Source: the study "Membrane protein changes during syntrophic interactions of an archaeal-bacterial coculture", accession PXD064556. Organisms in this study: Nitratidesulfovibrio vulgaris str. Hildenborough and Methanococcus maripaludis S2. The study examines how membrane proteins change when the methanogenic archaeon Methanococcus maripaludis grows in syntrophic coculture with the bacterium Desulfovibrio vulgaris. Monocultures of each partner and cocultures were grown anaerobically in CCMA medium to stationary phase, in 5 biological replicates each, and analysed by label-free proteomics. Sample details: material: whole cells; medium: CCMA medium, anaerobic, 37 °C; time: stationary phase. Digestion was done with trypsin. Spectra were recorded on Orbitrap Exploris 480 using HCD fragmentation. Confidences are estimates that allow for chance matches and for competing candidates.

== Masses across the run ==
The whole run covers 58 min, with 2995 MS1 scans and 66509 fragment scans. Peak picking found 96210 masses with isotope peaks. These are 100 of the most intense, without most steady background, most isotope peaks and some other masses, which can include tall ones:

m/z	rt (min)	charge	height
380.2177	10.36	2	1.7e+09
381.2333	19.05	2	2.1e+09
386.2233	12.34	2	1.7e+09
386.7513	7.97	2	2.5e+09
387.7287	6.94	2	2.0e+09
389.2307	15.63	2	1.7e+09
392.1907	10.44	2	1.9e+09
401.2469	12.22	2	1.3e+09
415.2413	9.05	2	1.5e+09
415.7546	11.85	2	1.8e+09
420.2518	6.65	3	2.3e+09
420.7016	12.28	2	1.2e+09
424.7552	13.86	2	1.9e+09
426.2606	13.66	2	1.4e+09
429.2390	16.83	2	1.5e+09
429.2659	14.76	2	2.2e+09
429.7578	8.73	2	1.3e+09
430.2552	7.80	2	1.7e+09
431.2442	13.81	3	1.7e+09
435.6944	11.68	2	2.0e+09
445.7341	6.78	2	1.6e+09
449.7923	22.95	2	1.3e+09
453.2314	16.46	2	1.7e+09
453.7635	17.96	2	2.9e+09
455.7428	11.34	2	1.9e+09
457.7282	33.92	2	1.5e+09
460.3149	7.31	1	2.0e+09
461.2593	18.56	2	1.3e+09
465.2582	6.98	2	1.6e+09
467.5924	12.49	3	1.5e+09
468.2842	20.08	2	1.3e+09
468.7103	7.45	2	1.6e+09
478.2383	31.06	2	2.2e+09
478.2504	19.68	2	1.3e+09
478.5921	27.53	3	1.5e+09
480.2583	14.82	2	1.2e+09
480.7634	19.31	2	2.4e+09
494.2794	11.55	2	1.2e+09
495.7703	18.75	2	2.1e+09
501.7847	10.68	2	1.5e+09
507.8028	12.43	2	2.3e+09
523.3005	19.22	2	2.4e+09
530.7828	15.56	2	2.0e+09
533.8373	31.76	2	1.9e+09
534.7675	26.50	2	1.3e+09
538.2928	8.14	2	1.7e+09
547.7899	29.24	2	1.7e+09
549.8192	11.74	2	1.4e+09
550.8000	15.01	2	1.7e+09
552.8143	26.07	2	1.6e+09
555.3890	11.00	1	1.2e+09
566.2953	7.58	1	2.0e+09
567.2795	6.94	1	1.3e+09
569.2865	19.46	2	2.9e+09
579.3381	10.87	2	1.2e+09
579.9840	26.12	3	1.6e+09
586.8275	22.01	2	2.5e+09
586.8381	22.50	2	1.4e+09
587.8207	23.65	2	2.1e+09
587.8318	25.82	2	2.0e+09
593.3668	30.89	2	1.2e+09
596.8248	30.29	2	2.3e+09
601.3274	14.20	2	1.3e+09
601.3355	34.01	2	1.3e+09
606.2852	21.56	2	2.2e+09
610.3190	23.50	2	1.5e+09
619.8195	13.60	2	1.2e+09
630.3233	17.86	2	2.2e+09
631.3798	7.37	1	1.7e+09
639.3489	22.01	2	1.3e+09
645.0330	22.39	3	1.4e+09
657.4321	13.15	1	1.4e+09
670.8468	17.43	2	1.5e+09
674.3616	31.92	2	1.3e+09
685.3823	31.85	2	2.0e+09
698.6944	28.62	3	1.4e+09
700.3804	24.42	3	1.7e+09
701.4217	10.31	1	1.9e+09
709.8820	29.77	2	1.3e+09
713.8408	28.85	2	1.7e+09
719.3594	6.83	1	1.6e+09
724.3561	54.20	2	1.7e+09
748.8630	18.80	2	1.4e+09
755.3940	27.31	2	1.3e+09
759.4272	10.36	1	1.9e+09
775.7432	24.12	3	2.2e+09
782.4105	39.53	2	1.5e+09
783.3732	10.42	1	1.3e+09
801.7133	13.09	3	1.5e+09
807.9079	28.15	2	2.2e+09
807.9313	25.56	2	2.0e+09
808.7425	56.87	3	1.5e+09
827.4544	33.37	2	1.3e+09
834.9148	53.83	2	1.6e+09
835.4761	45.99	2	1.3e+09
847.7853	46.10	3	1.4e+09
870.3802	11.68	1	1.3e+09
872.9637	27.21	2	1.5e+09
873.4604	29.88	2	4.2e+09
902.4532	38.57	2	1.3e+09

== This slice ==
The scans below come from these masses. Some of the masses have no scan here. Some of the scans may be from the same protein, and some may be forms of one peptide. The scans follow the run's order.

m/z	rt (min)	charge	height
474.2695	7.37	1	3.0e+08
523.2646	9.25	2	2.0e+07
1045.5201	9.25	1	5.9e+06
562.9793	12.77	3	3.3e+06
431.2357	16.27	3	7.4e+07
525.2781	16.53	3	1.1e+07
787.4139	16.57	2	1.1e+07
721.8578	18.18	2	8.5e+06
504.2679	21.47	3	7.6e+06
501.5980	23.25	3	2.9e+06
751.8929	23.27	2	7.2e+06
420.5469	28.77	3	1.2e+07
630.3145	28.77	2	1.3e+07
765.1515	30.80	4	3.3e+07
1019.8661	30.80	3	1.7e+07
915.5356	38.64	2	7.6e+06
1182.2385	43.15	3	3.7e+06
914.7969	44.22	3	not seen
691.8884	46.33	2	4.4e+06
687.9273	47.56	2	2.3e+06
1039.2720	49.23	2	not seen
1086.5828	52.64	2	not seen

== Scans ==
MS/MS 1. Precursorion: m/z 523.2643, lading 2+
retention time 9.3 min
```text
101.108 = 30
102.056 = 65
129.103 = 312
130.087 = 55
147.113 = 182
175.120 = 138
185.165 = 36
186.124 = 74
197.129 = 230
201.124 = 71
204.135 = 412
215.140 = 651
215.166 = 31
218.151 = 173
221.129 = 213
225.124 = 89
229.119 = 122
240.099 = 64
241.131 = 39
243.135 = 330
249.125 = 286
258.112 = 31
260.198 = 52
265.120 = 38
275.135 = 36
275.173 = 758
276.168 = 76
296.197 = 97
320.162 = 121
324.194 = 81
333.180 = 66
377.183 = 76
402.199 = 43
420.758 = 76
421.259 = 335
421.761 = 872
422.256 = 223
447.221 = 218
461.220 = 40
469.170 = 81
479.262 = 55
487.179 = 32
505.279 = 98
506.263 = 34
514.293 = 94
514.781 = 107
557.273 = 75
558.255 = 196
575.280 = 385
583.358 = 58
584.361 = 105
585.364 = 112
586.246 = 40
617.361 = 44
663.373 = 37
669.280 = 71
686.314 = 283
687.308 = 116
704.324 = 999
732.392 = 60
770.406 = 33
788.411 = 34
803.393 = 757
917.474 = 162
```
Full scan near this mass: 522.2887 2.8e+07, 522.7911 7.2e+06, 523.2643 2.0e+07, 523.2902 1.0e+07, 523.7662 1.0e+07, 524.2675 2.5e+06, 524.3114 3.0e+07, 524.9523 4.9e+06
ID: ELVEQNDAK
Assignment confidence: secure
Peak identities: 101.108 = imm K; 102.056 = a(1)+; 129.103 = y(1)-H2O+; 130.087 = y(1)-NH3+; 147.113 = y(1)+; 201.124 = y(2)-NH3+; 215.140 = a(2)+; 218.151 = y(2)+; 225.124 = b(2)-H2O+; 229.119 = int VE; 240.099 = int EQ-H2O; 243.135 = b(2)+; 258.112 = int EQ; 324.194 = b(3)-H2O+; 333.180 = y(3)+; 402.199 = y(7)++; 447.221 = y(4)+; 487.179 = int EQND; 557.273 = y(5)-H2O+; 558.255 = y(5)-NH3+; 575.280 = y(5)+; 686.314 = y(6)-H2O+; 704.324 = y(6)+; 803.393 = y(7)+

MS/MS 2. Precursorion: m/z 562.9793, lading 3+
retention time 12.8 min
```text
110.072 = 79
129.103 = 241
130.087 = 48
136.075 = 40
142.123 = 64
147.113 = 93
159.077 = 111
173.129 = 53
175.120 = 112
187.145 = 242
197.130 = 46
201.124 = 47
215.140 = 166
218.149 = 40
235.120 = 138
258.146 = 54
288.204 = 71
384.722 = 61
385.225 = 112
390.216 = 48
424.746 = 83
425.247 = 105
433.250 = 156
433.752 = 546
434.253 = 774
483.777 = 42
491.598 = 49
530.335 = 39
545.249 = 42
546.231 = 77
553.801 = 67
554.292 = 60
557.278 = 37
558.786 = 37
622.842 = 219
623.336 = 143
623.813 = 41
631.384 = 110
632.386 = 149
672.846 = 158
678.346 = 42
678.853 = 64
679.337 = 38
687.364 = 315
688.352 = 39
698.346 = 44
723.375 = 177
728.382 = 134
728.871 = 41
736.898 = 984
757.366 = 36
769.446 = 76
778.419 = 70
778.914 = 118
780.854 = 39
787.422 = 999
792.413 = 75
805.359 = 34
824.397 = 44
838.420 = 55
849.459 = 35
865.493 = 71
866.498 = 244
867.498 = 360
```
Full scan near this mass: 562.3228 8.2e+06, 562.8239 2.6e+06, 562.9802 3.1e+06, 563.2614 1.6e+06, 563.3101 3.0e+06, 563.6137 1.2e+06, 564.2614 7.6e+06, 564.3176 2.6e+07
ID: ITVEVRDENTINRK
Assignment confidence: secure
Peak identities: 129.103 = y(1)-H2O+; 130.087 = y(1)-NH3+; 147.113 = y(1)+; 173.129 = int TV-CO; 187.145 = a(2)+; 197.130 = b(2)-H2O+; 201.124 = int TV; 215.140 = b(2)+; 491.598 = y(12)+++; 622.842 = y(10)++; 678.853 = y(11)-NH3++; 687.364 = y(11)++; 728.382 = y(12)-NH3++; 736.898 = y(12)++; 778.419 = y(13)-H2O++; 778.914 = y(13)-NH3++; 787.422 = y(13)++

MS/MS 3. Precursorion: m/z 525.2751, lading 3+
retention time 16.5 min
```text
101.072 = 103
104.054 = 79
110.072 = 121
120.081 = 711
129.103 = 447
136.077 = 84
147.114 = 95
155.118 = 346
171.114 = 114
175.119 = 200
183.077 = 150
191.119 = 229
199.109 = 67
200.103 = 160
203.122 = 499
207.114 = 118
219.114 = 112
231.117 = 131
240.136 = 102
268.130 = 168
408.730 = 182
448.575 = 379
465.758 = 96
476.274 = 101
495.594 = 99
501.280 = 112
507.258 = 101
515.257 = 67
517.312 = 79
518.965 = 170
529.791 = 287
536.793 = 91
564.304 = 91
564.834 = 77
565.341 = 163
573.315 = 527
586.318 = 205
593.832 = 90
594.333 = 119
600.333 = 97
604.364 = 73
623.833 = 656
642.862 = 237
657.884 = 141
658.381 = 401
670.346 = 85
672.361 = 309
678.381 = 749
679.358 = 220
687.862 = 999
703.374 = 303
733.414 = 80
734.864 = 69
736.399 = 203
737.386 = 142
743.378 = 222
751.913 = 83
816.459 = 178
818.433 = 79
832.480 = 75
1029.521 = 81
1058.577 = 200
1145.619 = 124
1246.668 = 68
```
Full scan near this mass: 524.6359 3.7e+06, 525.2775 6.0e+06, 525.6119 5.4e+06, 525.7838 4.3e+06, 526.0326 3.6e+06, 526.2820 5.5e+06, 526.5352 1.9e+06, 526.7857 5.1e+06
ID: VMPTSPEVEKESLK
Assignment confidence: probable
Peak identities: 104.054 = imm M; 129.103 = y(1)-H2O+; 147.114 = y(1)+; 203.122 = a(2)+; 231.117 = b(2)+; 448.575 = y(12)+++; 476.274 = y(4)+; 529.791 = y(9)++; 564.304 = y(10)-H2O++; 573.315 = y(10)++; 604.364 = y(5)+; 623.833 = y(11)++; 672.361 = y(12)++; 733.414 = y(6)+; 832.480 = y(7)+; 1058.577 = y(9)+; 1145.619 = y(10)+; 1246.668 = y(11)+

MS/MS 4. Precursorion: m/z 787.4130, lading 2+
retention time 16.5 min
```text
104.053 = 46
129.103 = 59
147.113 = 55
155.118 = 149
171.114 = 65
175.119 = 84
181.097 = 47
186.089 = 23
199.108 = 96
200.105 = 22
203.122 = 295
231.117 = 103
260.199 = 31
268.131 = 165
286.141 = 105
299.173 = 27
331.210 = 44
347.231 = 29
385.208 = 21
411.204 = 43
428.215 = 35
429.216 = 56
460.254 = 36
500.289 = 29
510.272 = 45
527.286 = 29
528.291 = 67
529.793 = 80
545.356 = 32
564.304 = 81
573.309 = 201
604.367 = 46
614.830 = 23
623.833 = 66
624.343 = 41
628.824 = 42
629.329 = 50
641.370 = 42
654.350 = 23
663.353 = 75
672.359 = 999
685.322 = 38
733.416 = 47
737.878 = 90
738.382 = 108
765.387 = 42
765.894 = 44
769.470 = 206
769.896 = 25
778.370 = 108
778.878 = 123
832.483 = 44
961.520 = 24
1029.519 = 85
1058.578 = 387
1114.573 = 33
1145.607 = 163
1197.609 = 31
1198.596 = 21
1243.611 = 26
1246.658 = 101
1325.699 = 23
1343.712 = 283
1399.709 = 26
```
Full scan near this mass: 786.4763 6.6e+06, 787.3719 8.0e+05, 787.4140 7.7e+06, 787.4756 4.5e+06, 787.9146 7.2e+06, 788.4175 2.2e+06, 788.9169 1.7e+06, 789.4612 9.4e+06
Same neutral mass as scan 3, in a different charge state and at about the same time. Shared peaks include that scan's y(7)+, y(9)+, y(9)++, y(10)+, y(10)++, y(11)+, y(11)++ and y(12)++.
ID: VMPTSPEVEKESLK
Assignment confidence: secure
Peak identities: 104.053 = imm M; 129.103 = y(1)-H2O+; 147.113 = y(1)+; 171.114 = int PT-CO; 181.097 = int PT-H2O; 199.108 = int PT; 203.122 = a(2)+; 231.117 = b(2)+; 260.199 = y(2)+; 268.131 = int PTS-H2O; 286.141 = int PTS; 347.231 = y(3)+; 411.204 = b(4)-H2O+; 429.216 = b(4)+; 529.793 = y(9)++; 564.304 = y(10)-H2O++; 573.309 = y(10)++; 604.367 = y(5)+; 614.830 = y(11)-H2O++; 623.833 = y(11)++; 663.353 = y(12)-H2O++; 672.359 = y(12)++; 733.416 = y(6)+; 737.878 = y(13)++; 738.382 = y(13)++ 13C; 832.483 = y(7)+; 961.520 = y(8)+; 1058.578 = y(9)+; 1145.607 = y(10)+; 1246.658 = y(11)+; 1325.699 = y(12)-H2O+; 1343.712 = y(12)+

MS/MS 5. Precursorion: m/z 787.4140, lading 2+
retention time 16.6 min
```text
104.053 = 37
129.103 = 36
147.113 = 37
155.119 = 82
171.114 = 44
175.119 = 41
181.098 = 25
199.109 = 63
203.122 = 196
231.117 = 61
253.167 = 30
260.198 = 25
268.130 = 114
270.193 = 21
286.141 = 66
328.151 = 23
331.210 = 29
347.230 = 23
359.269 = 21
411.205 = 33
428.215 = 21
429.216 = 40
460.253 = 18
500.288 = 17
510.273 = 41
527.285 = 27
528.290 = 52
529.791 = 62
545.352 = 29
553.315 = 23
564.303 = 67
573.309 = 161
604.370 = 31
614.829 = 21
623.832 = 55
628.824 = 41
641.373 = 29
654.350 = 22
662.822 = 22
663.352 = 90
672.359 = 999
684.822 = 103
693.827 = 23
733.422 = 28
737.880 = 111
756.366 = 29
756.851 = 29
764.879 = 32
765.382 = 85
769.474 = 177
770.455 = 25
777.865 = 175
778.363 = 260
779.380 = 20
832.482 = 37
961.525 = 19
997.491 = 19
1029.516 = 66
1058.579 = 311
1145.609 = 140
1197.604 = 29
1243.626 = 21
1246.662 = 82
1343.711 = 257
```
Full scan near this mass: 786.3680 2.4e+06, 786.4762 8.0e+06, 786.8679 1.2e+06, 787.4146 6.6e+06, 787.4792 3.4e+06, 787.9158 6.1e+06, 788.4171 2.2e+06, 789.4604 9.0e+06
The same precursor as scan 4 and at about the same time. Shared peaks include that scan's y(9)++, y(10)+, y(10)++, y(11)+, y(11)++, y(12)+, y(12)++ and y(13)++.
ID: VMPTSPEVEKESLK
Assignment confidence: secure
Peak identities: 104.053 = imm M; 129.103 = y(1)-H2O+; 147.113 = y(1)+; 171.114 = int PT-CO; 181.098 = int PT-H2O; 199.109 = int PT; 203.122 = a(2)+; 231.117 = b(2)+; 260.198 = y(2)+; 268.130 = int PTS-H2O; 286.141 = int PTS; 347.230 = y(3)+; 411.205 = b(4)-H2O+; 429.216 = b(4)+; 529.791 = y(9)++; 564.303 = y(10)-H2O++; 573.309 = y(10)++; 604.370 = y(5)+; 614.829 = y(11)-H2O++; 623.832 = y(11)++; 663.352 = y(12)-H2O++; 672.359 = y(12)++; 737.880 = y(13)++; 832.482 = y(7)+; 961.525 = y(8)+; 1058.579 = y(9)+; 1145.609 = y(10)+; 1246.662 = y(11)+; 1343.711 = y(12)+

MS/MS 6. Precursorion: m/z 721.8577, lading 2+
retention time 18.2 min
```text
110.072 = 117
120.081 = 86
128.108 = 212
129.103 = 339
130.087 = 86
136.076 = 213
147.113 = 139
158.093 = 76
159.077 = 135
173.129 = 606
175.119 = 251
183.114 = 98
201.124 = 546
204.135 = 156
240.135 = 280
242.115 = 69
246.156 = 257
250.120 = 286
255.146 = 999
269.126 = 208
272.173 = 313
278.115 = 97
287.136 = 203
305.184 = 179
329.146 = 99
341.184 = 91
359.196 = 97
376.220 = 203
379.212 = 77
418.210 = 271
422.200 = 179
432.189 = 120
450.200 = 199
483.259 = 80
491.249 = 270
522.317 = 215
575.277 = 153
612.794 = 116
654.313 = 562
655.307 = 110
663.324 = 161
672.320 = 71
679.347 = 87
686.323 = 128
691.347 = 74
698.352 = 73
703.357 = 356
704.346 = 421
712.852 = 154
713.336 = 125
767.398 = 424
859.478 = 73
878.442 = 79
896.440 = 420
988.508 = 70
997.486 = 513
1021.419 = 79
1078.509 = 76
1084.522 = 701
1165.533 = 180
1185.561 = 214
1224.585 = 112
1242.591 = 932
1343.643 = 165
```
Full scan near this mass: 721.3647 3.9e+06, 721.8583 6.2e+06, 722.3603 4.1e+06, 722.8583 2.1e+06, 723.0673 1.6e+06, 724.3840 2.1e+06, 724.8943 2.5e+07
ID: VTGTSTELYDATGK
Assignment confidence: secure
Peak identities: 129.103 = y(1)-H2O+; 130.087 = y(1)-NH3+; 136.076 = imm Y; 147.113 = y(1)+; 159.077 = int TG; 173.129 = a(2)+; 183.114 = b(2)-H2O+; 201.124 = b(2)+; 204.135 = y(2)+; 240.135 = b(3)-H2O+; 305.184 = y(3)+; 341.184 = b(4)-H2O+; 359.196 = b(4)+; 376.220 = y(4)+; 491.249 = y(5)+; 612.794 = y(12)-H2O++; 654.313 = y(6)+; 663.324 = y(13)-H2O++; 672.320 = y(13)++; 712.852 = precursor-H2O++; 767.398 = y(7)+; 896.440 = y(8)+; 997.486 = y(9)+; 1084.522 = y(10)+; 1185.561 = y(11)+; 1224.585 = y(12)-H2O+; 1242.591 = y(12)+; 1343.643 = y(13)+

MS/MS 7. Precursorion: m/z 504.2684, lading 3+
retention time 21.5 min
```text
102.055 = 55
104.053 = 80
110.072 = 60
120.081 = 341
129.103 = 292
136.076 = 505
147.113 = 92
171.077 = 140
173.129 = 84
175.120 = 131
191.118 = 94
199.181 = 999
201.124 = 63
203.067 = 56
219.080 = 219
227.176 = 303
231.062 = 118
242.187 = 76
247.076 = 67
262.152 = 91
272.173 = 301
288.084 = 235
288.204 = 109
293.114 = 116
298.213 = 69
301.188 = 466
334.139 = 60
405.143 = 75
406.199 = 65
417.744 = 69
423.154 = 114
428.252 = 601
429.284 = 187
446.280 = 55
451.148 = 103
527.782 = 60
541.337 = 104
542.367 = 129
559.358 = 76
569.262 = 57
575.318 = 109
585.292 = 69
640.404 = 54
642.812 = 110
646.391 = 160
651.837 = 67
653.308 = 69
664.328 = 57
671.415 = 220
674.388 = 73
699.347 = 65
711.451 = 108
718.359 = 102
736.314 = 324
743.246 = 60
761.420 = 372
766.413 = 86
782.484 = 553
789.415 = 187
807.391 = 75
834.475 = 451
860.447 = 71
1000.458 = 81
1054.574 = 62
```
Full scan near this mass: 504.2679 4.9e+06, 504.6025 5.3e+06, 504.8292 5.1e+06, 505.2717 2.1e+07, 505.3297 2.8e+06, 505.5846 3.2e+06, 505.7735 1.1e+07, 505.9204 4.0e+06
ID: IIDDGYYEIKPGK
Assignment confidence: secure
Peak identities: 102.055 = imm E; 129.103 = y(1)-H2O+; 136.076 = imm Y; 147.113 = y(1)+; 199.181 = a(2)+; 227.176 = b(2)+; 288.084 = int DDG; 301.188 = y(3)+; 406.199 = int YEI; 417.744 = y(7)++; 429.284 = y(4)+; 451.148 = int DDGY; 527.782 = y(9)++; 542.367 = y(5)+; 569.262 = int YYEI; 585.292 = y(10)++; 642.812 = y(11)++; 671.415 = y(6)+; 699.347 = y(12)++; 834.475 = y(7)+; 1054.574 = y(9)+
Probable co-eluting peptide: IIAAVIPPSK (2+, m/z 504.83): 298.213 = b(3)+; 428.252 = y(4)+; 541.337 = y(5)+; 640.404 = y(6)+; 782.484 = y(8)+

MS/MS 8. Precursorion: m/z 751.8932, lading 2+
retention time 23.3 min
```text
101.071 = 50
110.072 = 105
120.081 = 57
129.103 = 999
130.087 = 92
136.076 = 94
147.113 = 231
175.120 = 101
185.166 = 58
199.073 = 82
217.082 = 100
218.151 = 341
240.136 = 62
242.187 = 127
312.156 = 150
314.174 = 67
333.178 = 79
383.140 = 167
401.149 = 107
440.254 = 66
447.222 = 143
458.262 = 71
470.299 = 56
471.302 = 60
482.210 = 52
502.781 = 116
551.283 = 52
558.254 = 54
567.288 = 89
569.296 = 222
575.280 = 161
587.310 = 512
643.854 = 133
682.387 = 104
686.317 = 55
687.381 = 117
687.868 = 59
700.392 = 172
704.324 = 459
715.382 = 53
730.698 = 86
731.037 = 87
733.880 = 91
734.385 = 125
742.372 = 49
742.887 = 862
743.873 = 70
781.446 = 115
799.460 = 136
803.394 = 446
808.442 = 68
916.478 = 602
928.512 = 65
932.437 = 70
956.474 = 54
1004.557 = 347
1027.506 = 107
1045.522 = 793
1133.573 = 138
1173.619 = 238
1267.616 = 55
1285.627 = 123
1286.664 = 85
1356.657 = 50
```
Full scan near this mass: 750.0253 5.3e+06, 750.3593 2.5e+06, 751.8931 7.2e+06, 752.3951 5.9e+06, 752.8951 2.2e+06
Compared with scan 1, this peptide measures about 457.26 Da heavier. Shared peaks include that scan's y(1)+, y(2)+, y(3)+, y(4)+, y(5)+, y(6)+ and y(7)+. Shifted by that mass: that scan's b(2)+ to 700.392 (b(6)+ here).
ID: ESLKELVEQNDAK
Assignment confidence: secure
Peak identities: 101.071 = imm Q; 129.103 = y(1)-H2O+; 130.087 = y(1)-NH3+; 147.113 = y(1)+; 199.073 = b(2)-H2O+; 217.082 = b(2)+; 218.151 = y(2)+; 242.187 = int LK; 312.156 = b(3)-H2O+; 333.178 = y(3)+; 440.254 = b(4)-H2O+; 447.222 = y(4)+; 458.262 = b(4)+; 470.299 = int KELV; 558.254 = y(5)-NH3+; 569.296 = b(5)-H2O+; 575.280 = y(5)+; 587.310 = b(5)+; 643.854 = y(11)++; 682.387 = b(6)-H2O+; 686.317 = y(6)-H2O+; 700.392 = b(6)+; 704.324 = y(6)+; 742.887 = precursor-H2O++; 781.446 = b(7)-H2O+; 799.460 = b(7)+; 803.394 = y(7)+; 916.478 = y(8)+; 928.512 = b(8)+; 1027.506 = y(9)-H2O+; 1045.522 = y(9)+; 1173.619 = y(10)+; 1267.616 = b(11)-H2O+; 1285.627 = b(11)+

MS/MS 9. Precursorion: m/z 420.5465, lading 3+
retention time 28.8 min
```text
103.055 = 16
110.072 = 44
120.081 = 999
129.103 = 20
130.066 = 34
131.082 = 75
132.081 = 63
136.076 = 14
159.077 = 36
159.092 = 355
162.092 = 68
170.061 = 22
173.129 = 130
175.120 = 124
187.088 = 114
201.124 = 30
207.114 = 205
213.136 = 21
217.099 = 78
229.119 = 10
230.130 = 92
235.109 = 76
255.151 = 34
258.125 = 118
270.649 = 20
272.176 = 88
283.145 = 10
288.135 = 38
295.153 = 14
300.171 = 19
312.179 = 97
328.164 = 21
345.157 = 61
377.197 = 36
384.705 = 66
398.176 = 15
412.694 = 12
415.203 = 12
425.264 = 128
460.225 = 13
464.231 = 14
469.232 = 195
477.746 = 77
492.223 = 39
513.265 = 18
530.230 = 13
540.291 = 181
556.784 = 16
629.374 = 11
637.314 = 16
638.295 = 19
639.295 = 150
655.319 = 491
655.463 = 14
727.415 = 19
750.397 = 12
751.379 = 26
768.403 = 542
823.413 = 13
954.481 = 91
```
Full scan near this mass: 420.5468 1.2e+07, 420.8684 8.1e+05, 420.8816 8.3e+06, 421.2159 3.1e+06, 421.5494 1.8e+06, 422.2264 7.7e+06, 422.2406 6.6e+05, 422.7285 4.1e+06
ID: FSAWLDDIHR
Assignment confidence: secure
Peak identities: 110.072 = imm H; 120.081 = imm F; 131.082 = int SA-CO; 159.077 = int SA; 159.092 = imm W; 175.120 = y(1)+; 201.124 = int LD-CO; 207.114 = a(2)+; 213.136 = y(3)++; 217.099 = b(2)-H2O+; 229.119 = int LD; 230.130 = int AW-CO; 235.109 = b(2)+; 258.125 = int AW; 270.649 = y(4)++; 272.176 = int WL-CO; 288.135 = b(3)-H2O+; 295.153 = y(2)-NH3+; 300.171 = int WL; 312.179 = y(2)+; 328.164 = y(5)++; 345.157 = int SAW; 384.705 = y(6)++; 425.264 = y(3)+; 464.231 = a(4)+; 469.232 = y(7)-NH3++; 477.746 = y(7)++; 492.223 = b(4)+; 513.265 = y(8)++; 530.230 = int WLDD; 540.291 = y(4)+; 556.784 = y(9)++; 637.314 = y(5)-H2O+; 638.295 = y(5)-NH3+; 655.319 = y(5)+; 750.397 = y(6)-H2O+; 751.379 = y(6)-NH3+; 768.403 = y(6)+; 954.481 = y(7)+

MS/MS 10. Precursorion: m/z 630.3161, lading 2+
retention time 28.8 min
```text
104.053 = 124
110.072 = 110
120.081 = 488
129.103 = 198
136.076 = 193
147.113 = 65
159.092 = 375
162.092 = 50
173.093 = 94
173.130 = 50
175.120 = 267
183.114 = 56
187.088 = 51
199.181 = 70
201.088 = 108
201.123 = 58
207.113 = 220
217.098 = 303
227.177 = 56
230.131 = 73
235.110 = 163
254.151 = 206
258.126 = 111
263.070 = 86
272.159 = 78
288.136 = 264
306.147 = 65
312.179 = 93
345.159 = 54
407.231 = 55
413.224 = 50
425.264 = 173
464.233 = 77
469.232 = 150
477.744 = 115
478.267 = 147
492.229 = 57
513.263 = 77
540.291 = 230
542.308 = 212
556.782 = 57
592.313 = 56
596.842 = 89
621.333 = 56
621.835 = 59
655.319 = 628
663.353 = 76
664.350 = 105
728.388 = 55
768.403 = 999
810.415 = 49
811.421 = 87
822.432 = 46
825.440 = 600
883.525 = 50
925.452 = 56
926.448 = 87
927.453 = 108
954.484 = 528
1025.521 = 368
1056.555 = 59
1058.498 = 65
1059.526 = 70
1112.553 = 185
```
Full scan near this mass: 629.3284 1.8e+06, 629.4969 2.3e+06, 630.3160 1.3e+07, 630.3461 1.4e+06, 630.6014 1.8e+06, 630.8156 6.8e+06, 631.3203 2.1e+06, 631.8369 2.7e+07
The same neutral mass as scan 9, in a different charge state and at about the same time. Recurring here: that scan's y(3)+, y(4)+, y(5)+, y(6)+, y(7)+, y(7)++, y(8)++ and y(9)++.
ID: FSAWLDDIHR
Assignment confidence: secure
Peak identities: 110.072 = imm H; 120.081 = imm F; 159.092 = imm W; 175.120 = y(1)+; 207.113 = a(2)+; 217.098 = b(2)-H2O+; 230.131 = int AW-CO; 235.110 = b(2)+; 258.126 = int AW; 288.136 = b(3)-H2O+; 306.147 = b(3)+; 312.179 = y(2)+; 345.159 = int SAW; 425.264 = y(3)+; 464.233 = a(4)+; 469.232 = y(7)-NH3++; 477.744 = y(7)++; 492.229 = b(4)+; 513.263 = y(8)++; 540.291 = y(4)+; 556.782 = y(9)++; 655.319 = y(5)+; 768.403 = y(6)+; 954.484 = y(7)+; 1025.521 = y(8)+; 1112.553 = y(9)+

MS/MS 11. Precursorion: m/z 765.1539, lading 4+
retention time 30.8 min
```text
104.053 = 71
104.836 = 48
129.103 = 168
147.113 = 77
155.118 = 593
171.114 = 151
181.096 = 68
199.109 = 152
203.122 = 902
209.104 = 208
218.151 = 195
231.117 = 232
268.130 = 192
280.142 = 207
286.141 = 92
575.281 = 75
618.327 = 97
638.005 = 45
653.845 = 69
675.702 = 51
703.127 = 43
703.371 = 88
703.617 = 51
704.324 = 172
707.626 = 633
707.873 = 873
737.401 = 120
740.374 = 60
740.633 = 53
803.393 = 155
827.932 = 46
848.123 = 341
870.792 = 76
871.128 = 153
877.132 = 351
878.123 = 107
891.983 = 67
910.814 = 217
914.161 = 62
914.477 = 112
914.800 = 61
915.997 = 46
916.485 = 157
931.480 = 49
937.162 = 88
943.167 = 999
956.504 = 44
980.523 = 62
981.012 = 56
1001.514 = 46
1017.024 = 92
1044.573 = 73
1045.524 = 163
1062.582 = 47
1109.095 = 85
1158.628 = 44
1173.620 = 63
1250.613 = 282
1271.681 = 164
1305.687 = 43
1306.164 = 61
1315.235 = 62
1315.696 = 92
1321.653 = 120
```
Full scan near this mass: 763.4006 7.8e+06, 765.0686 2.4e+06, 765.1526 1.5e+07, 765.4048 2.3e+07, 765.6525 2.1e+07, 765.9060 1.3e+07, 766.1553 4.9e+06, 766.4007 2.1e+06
Compared with scan 5, this peptide measures about 1483.77 Da heavier. Recurring here: scan 5's b(2)+ and y(1)+. Shifted by that mass, divided by the ion's charge: that scan's y(9)++ to 1271.681 (y(22)++ here).
ID: VMPTSPEVEKESLKESLKELVEQNDAK
Assignment confidence: secure
Peak identities: 104.053 = imm M; 129.103 = y(1)-H2O+; 147.113 = y(1)+; 171.114 = int PT-CO; 199.109 = int PT; 203.122 = a(2)+; 218.151 = y(2)+; 231.117 = b(2)+; 268.130 = int PTS-H2O; 286.141 = int PTS; 575.281 = y(5)+; 704.324 = y(6)+; 707.626 = y(25)++++; 707.873 = y(25)++++ 13C; 803.393 = y(7)+; 848.123 = y(22)+++; 871.128 = b(23)+++; 877.132 = y(23)+++; 910.814 = y(24)+++; 915.997 = y(16)++; 916.485 = y(8)+; 943.167 = y(25)+++; 980.523 = y(17)++; 1044.573 = y(18)++; 1045.524 = y(9)+; 1109.095 = y(19)++; 1158.628 = y(20)++; 1173.620 = y(10)+; 1271.681 = y(22)++; 1306.164 = y(23)-H2O++

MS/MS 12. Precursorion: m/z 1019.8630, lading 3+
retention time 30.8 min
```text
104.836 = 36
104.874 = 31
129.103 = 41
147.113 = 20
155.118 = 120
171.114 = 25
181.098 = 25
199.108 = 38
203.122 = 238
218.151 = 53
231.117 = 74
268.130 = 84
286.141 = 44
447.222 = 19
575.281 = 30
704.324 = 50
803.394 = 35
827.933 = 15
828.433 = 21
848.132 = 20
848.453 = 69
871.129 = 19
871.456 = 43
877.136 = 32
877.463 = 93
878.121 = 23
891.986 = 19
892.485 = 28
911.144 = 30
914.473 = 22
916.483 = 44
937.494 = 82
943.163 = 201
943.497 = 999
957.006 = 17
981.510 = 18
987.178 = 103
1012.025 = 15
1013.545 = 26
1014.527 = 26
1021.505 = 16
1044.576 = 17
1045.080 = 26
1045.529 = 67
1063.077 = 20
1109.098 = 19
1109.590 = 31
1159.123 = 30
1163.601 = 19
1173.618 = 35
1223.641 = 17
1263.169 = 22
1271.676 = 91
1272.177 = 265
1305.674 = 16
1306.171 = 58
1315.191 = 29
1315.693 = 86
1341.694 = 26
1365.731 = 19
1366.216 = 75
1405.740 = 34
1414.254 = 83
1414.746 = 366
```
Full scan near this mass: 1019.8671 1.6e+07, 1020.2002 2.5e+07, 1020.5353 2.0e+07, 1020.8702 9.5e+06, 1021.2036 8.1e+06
The same neutral mass as scan 11, at another charge and at about the same time. The peaks in common include that scan's y(7)+, y(8)+, y(9)+, y(10)+, y(18)++, y(19)++, y(22)++ and y(25)+++.
ID: VMPTSPEVEKESLKESLKELVEQNDAK
Assignment confidence: secure
Peak identities: 129.103 = y(1)-H2O+; 147.113 = y(1)+; 203.122 = a(2)+; 218.151 = y(2)+; 231.117 = b(2)+; 268.130 = int PTS-H2O; 286.141 = int PTS; 447.222 = y(4)+; 575.281 = y(5)+; 704.324 = y(6)+; 803.394 = y(7)+; 916.483 = y(8)+; 943.163 = y(25)+++; 1044.576 = y(18)++; 1045.080 = y(18)++ 13C; 1045.529 = y(9)+; 1109.098 = y(19)++; 1173.618 = y(10)+; 1263.169 = y(22)-NH3++; 1271.676 = y(22)++; 1272.177 = y(22)++ 13C; 1306.171 = b(23)++; 1315.191 = y(23)++; 1315.693 = y(23)++ 13C; 1365.731 = y(24)++; 1405.740 = y(25)-NH3++; 1414.254 = y(25)++

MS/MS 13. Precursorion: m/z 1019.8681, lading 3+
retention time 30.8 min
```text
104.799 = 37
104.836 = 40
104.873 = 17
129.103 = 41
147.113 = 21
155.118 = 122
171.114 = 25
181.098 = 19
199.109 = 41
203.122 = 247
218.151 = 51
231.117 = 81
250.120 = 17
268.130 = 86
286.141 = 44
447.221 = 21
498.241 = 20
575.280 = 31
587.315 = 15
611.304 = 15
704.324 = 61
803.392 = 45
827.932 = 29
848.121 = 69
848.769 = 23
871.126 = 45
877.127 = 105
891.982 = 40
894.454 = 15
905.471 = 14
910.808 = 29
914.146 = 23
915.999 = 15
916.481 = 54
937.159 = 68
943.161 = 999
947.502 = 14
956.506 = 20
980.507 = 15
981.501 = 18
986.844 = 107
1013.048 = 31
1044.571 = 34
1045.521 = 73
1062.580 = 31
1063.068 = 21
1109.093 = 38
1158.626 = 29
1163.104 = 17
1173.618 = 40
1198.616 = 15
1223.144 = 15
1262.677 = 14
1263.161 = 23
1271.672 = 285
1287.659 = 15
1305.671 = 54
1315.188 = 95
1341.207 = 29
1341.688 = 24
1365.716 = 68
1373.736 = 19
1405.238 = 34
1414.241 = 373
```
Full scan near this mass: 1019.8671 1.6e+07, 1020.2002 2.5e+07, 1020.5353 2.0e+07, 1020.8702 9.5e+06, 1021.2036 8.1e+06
Same neutral mass as scan 11, at another charge and at about the same time. The peaks in common include that scan's y(10)+, y(16)++, y(18)++, y(19)++, y(20)++, y(22)++, y(24)+++ and y(25)+++.
ID: VMPTSPEVEKESLKESLKELVEQNDAK
Assignment confidence: secure
Peak identities: 129.103 = y(1)-H2O+; 147.113 = y(1)+; 171.114 = int PT-CO; 181.098 = int PT-H2O; 199.109 = int PT; 203.122 = a(2)+; 218.151 = y(2)+; 231.117 = b(2)+; 268.130 = int PTS-H2O; 286.141 = int PTS; 447.221 = y(4)+; 498.241 = b(5)-H2O+; 575.280 = y(5)+; 587.315 = y(10)++; 611.304 = int PTSPEV; 704.324 = y(6)+; 803.392 = y(7)+; 910.808 = y(24)+++; 915.999 = y(16)++; 916.481 = y(8)+; 943.161 = y(25)+++; 986.844 = y(26)+++; 1044.571 = y(18)++; 1045.521 = y(9)+; 1109.093 = y(19)++; 1158.626 = y(20)++; 1173.618 = y(10)+; 1223.144 = y(21)++; 1262.677 = y(22)-H2O++; 1263.161 = y(22)-NH3++; 1271.672 = y(22)++; 1315.188 = y(23)++; 1365.716 = y(24)++; 1373.736 = y(12)+; 1405.238 = y(25)-H2O++; 1414.241 = y(25)++

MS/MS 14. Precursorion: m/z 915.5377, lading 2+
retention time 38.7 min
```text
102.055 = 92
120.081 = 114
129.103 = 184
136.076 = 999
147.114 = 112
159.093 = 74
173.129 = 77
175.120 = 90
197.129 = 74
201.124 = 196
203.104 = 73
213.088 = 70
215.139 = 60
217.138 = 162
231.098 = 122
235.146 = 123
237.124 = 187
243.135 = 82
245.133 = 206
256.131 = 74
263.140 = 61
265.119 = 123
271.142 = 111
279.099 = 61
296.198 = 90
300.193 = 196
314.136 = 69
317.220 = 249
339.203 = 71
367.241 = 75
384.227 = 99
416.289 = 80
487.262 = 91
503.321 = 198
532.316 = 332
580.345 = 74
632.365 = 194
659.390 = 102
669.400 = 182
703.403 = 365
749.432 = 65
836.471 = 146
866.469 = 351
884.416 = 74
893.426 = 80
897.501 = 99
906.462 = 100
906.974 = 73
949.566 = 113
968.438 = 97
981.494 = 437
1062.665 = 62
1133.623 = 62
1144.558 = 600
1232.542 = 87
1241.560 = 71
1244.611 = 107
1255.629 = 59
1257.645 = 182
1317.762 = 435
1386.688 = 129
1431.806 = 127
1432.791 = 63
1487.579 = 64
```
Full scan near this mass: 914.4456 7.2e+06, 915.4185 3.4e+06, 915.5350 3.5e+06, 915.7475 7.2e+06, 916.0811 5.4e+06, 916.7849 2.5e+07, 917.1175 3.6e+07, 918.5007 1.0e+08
ID: TVVVNPGTLLSGGYVVVR
Assignment confidence: probable
Peak identities: 136.076 = imm Y; 173.129 = a(2)+; 175.120 = y(1)+; 201.124 = b(2)+; 256.131 = int PGT; 300.193 = b(3)+; 659.390 = y(13)++; 749.432 = y(7)+; 836.471 = y(8)+; 1317.762 = y(13)+; 1431.806 = y(14)+

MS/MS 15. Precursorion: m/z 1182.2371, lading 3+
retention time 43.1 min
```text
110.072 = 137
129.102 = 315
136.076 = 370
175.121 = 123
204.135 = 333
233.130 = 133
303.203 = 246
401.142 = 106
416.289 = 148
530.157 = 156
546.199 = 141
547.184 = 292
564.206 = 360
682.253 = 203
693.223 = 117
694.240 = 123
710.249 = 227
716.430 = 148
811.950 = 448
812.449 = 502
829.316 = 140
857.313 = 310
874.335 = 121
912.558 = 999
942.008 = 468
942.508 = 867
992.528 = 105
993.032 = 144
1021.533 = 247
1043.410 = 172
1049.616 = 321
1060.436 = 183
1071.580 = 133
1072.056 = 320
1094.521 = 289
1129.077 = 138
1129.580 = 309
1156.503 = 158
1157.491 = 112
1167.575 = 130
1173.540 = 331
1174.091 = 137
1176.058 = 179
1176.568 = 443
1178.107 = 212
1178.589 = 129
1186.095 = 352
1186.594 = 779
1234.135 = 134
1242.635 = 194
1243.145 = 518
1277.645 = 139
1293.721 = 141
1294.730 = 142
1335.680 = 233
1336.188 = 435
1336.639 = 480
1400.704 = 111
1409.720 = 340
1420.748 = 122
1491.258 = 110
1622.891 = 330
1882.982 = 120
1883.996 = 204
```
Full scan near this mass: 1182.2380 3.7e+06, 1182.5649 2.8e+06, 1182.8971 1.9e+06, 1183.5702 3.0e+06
ID: unidentified

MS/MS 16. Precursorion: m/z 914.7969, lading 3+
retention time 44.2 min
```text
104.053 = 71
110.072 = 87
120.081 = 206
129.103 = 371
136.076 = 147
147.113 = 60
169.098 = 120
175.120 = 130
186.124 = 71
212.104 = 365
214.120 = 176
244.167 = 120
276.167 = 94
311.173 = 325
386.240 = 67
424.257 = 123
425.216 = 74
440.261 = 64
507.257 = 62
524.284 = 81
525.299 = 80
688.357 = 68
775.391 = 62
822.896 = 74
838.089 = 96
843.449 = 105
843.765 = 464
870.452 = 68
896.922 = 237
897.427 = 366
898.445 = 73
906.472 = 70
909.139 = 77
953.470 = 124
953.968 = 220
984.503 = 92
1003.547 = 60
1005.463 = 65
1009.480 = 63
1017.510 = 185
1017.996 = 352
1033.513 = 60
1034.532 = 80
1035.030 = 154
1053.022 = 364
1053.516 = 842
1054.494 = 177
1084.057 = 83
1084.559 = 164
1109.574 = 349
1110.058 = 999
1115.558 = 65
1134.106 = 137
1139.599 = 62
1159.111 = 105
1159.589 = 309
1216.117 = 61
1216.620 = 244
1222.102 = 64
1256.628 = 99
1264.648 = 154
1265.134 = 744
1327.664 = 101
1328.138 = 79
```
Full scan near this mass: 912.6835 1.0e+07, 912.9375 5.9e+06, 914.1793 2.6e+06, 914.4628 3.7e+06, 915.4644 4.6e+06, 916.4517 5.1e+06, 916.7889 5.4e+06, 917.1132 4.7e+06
ID: VNPNVLAQ(+0.98)IGNMDRGEVTEWLETR
Assignment confidence: uncertain
Close rivals: VNPNVLAQIGN(+0.98)MDRGEVTEWLETR (outside chance)
The peaks do not settle the modification site.
Peak identities (best match): 104.053 = imm M; 175.120 = y(1)+; 186.124 = a(2)+; 212.104 = int NP; 214.120 = b(2)+; 276.167 = y(2)+; 311.173 = b(3)+; 424.257 = int PNVL; 425.216 = b(4)+; 507.257 = b(5)-NH3+; 524.284 = b(5)+; 688.357 = y(11)++; 896.922 = y(15)++; 897.427 = y(15)++ 13C; 953.470 = y(16)++; 953.968 = y(16)++ 13C; 1009.480 = y(17)-NH3++; 1017.996 = y(17)++; 1053.516 = y(18)++; 1110.058 = y(19)++; 1159.589 = y(20)++; 1216.620 = y(21)++; 1256.628 = y(22)-NH3++; 1265.134 = y(22)++

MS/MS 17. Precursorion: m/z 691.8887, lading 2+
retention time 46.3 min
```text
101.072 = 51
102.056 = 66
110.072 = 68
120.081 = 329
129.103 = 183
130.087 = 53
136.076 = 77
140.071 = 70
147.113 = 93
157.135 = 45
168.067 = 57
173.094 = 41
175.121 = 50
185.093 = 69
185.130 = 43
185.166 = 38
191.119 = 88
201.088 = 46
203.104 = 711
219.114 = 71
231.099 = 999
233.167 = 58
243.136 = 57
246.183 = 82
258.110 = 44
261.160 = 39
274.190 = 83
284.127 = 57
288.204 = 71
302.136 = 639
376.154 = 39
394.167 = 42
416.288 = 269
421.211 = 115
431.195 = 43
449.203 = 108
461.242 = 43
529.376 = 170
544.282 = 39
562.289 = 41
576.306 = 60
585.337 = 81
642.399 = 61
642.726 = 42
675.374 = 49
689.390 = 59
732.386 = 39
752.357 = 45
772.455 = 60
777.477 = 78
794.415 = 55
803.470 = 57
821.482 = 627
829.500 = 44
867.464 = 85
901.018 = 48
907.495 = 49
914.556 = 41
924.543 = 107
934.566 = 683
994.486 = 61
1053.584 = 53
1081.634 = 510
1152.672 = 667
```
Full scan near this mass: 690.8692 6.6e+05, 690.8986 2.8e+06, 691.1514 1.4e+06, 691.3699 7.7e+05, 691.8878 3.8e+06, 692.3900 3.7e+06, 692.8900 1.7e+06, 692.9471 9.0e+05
ID: TEAFLEYLGLVK
Assignment confidence: secure
Peak identities: 102.056 = imm E; 120.081 = imm F; 129.103 = y(1)-H2O+; 130.087 = y(1)-NH3+; 136.076 = imm Y; 147.113 = y(1)+; 173.094 = int EA-CO; 191.119 = int AF-CO; 201.088 = int EA; 203.104 = a(2)+; 219.114 = int AF; 231.099 = b(2)+; 233.167 = int FL-CO; 243.136 = int LE; 246.183 = y(2)+; 261.160 = int FL; 284.127 = b(3)-H2O+; 302.136 = b(3)+; 416.288 = y(4)+; 421.211 = a(4)+; 431.195 = b(4)-H2O+; 449.203 = b(4)+; 461.242 = int EAFL; 529.376 = y(5)+; 544.282 = b(5)-H2O+; 562.289 = b(5)+; 803.470 = y(7)-H2O+; 821.482 = y(7)+; 934.566 = y(8)+; 1081.634 = y(9)+; 1152.672 = y(10)+

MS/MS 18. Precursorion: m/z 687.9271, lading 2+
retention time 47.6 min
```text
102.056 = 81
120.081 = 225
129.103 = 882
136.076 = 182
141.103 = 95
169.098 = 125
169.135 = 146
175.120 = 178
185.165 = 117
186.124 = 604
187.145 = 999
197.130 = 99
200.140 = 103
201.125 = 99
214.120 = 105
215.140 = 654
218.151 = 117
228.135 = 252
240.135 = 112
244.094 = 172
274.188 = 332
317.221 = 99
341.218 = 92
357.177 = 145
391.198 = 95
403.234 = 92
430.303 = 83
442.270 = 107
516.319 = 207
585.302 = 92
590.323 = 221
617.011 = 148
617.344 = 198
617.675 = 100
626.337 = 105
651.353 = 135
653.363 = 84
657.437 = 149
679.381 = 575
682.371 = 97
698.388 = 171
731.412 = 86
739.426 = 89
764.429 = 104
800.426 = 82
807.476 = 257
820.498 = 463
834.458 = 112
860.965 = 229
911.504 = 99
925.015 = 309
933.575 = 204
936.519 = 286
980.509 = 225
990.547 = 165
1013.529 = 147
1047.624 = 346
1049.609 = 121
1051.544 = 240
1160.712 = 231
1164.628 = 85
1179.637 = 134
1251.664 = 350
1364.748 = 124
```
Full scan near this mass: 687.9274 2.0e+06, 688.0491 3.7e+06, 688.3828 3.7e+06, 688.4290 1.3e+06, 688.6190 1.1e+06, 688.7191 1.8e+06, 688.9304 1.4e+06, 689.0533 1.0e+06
ID: TLLNIYNLLVAK
Assignment confidence: secure
Peak identities: 129.103 = y(1)-H2O+; 136.076 = imm Y; 187.145 = a(2)+; 197.130 = b(2)-H2O+; 200.140 = y(2)-H2O+; 201.125 = y(2)-NH3+; 215.140 = b(2)+; 218.151 = y(2)+; 317.221 = y(3)+; 341.218 = int LLN; 391.198 = int NIY; 430.303 = y(4)+; 442.270 = b(4)+; 657.437 = y(6)+; 820.498 = y(7)+; 933.575 = y(8)+; 1047.624 = y(9)+; 1160.712 = y(10)+
Probable co-eluting peptide: NVKDQLISDIEKYLEVR (3+, m/z 688.05): 175.120 = y(1)+; 214.120 = b(2)+; 274.188 = y(2)+; 403.234 = y(3)+; 516.319 = y(4)+; 585.302 = b(5)+; 679.381 = y(5)+; 698.388 = b(6)+; 807.476 = y(6)+; 936.519 = y(7)+; 1013.529 = b(9)+; 1049.609 = y(8)+; 1164.628 = y(9)+; 1251.664 = y(10)+; 1364.748 = y(11)+

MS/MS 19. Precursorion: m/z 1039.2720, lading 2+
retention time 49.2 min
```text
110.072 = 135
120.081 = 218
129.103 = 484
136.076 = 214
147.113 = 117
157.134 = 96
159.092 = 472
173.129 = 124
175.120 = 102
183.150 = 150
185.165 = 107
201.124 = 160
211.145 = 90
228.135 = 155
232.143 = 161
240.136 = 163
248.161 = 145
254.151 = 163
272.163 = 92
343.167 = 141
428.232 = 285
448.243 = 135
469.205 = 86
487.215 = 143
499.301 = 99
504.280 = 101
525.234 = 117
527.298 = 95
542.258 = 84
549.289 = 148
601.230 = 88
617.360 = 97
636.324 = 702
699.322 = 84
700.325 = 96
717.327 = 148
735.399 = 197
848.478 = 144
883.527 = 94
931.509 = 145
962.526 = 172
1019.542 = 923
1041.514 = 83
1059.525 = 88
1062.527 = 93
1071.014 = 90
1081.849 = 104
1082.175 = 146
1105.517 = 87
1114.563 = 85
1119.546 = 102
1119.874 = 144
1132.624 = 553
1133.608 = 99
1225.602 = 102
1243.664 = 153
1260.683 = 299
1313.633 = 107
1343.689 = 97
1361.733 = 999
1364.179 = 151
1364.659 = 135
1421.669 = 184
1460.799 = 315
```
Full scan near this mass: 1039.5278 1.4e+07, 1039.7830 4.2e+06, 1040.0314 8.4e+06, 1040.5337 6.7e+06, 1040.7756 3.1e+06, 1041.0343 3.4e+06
ID: none found

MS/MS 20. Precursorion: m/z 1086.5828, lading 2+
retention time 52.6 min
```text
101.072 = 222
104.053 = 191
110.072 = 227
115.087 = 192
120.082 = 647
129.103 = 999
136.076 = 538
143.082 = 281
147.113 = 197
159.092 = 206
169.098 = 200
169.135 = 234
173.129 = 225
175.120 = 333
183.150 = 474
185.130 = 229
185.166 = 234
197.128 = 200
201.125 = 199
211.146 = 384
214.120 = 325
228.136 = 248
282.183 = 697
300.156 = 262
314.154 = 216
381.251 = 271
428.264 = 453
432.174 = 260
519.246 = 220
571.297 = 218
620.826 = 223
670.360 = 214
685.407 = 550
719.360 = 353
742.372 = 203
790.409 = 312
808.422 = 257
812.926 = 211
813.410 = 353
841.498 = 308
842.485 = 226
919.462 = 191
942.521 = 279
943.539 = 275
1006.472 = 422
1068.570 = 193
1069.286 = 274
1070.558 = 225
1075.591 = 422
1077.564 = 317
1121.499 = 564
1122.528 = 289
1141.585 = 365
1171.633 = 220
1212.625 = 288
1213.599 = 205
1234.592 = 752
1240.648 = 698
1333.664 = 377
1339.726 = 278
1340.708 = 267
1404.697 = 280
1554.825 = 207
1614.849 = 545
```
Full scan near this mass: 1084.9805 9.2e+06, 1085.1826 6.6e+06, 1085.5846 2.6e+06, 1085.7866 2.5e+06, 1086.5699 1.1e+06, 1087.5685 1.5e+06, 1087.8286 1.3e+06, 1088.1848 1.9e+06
ID: not identified

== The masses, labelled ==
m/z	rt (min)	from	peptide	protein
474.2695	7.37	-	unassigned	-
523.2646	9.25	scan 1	ELVEQNDAK	ef1b
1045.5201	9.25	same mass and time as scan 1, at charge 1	ELVEQNDAK	ef1b
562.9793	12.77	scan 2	ITVEVRDENTINRK	Conserved hypothetical archaeal protein (Q6LWI9)
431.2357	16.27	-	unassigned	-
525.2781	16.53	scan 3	VMPTSPEVEKESLK	ef1b
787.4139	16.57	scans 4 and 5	VMPTSPEVEKESLK	ef1b
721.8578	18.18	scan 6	VTGTSTELYDATGK	Conserved hypothetical archaeal protein (Q6LWI9)
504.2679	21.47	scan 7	IIDDGYYEIKPGK	Conserved hypothetical archaeal protein (Q6LWI9)
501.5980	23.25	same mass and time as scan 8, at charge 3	ESLKELVEQNDAK	ef1b
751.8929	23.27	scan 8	ESLKELVEQNDAK	ef1b
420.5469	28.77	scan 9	FSAWLDDIHR	Ser/Thr protein phosphatase family protein (Q72F48)
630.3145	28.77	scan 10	FSAWLDDIHR	Ser/Thr protein phosphatase family protein (Q72F48)
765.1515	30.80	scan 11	VMPTSPEVEKESLKESLKELVEQNDAK	ef1b
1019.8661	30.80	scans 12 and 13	VMPTSPEVEKESLKESLKELVEQNDAK	ef1b
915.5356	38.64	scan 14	TVVVNPGTLLSGGYVVVR	Ser/Thr protein phosphatase family protein (Q72F48)
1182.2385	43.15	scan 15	unassigned	-
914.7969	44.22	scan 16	VNPNVLAQ(+0.98)IGNMDRGEVTEWLETR (site uncertain)	Ser/Thr protein phosphatase family protein (Q72F48)
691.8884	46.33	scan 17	TEAFLEYLGLVK	Conserved hypothetical archaeal protein (Q6LWI9)
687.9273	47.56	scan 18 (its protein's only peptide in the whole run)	TLLNIYNLLVAK	non-specific serine/threonine protein kinase (Q6LZM0) (rests on one peptide)
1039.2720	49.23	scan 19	unassigned	-
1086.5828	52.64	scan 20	unassigned	-

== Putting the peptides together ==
- Scans 1, 3, 4, 5, 8, 11, 12 and 13: 4 peptides of Elongation factor 1-beta (ef1b, Q6LXF0, Methanococcus maripaludis). These scans cover residues 10-36 of its 89 residues.
- Scans 2, 6, 7 and 17: 4 peptides of Conserved hypothetical archaeal protein (MMP1720, Q6LWI9, Methanococcus maripaludis). These scans cover residues 71-82, 144-156, 225-238 and 571-584 of its 598 residues.
- Scans 9, 10, 14 and 16: 3 peptides of Ser/Thr protein phosphatase family protein (DVU_0367, Q72F48, Nitratidesulfovibrio vulgaris). These scans cover residues 75-98, 137-146 and 211-228 of its 244 residues.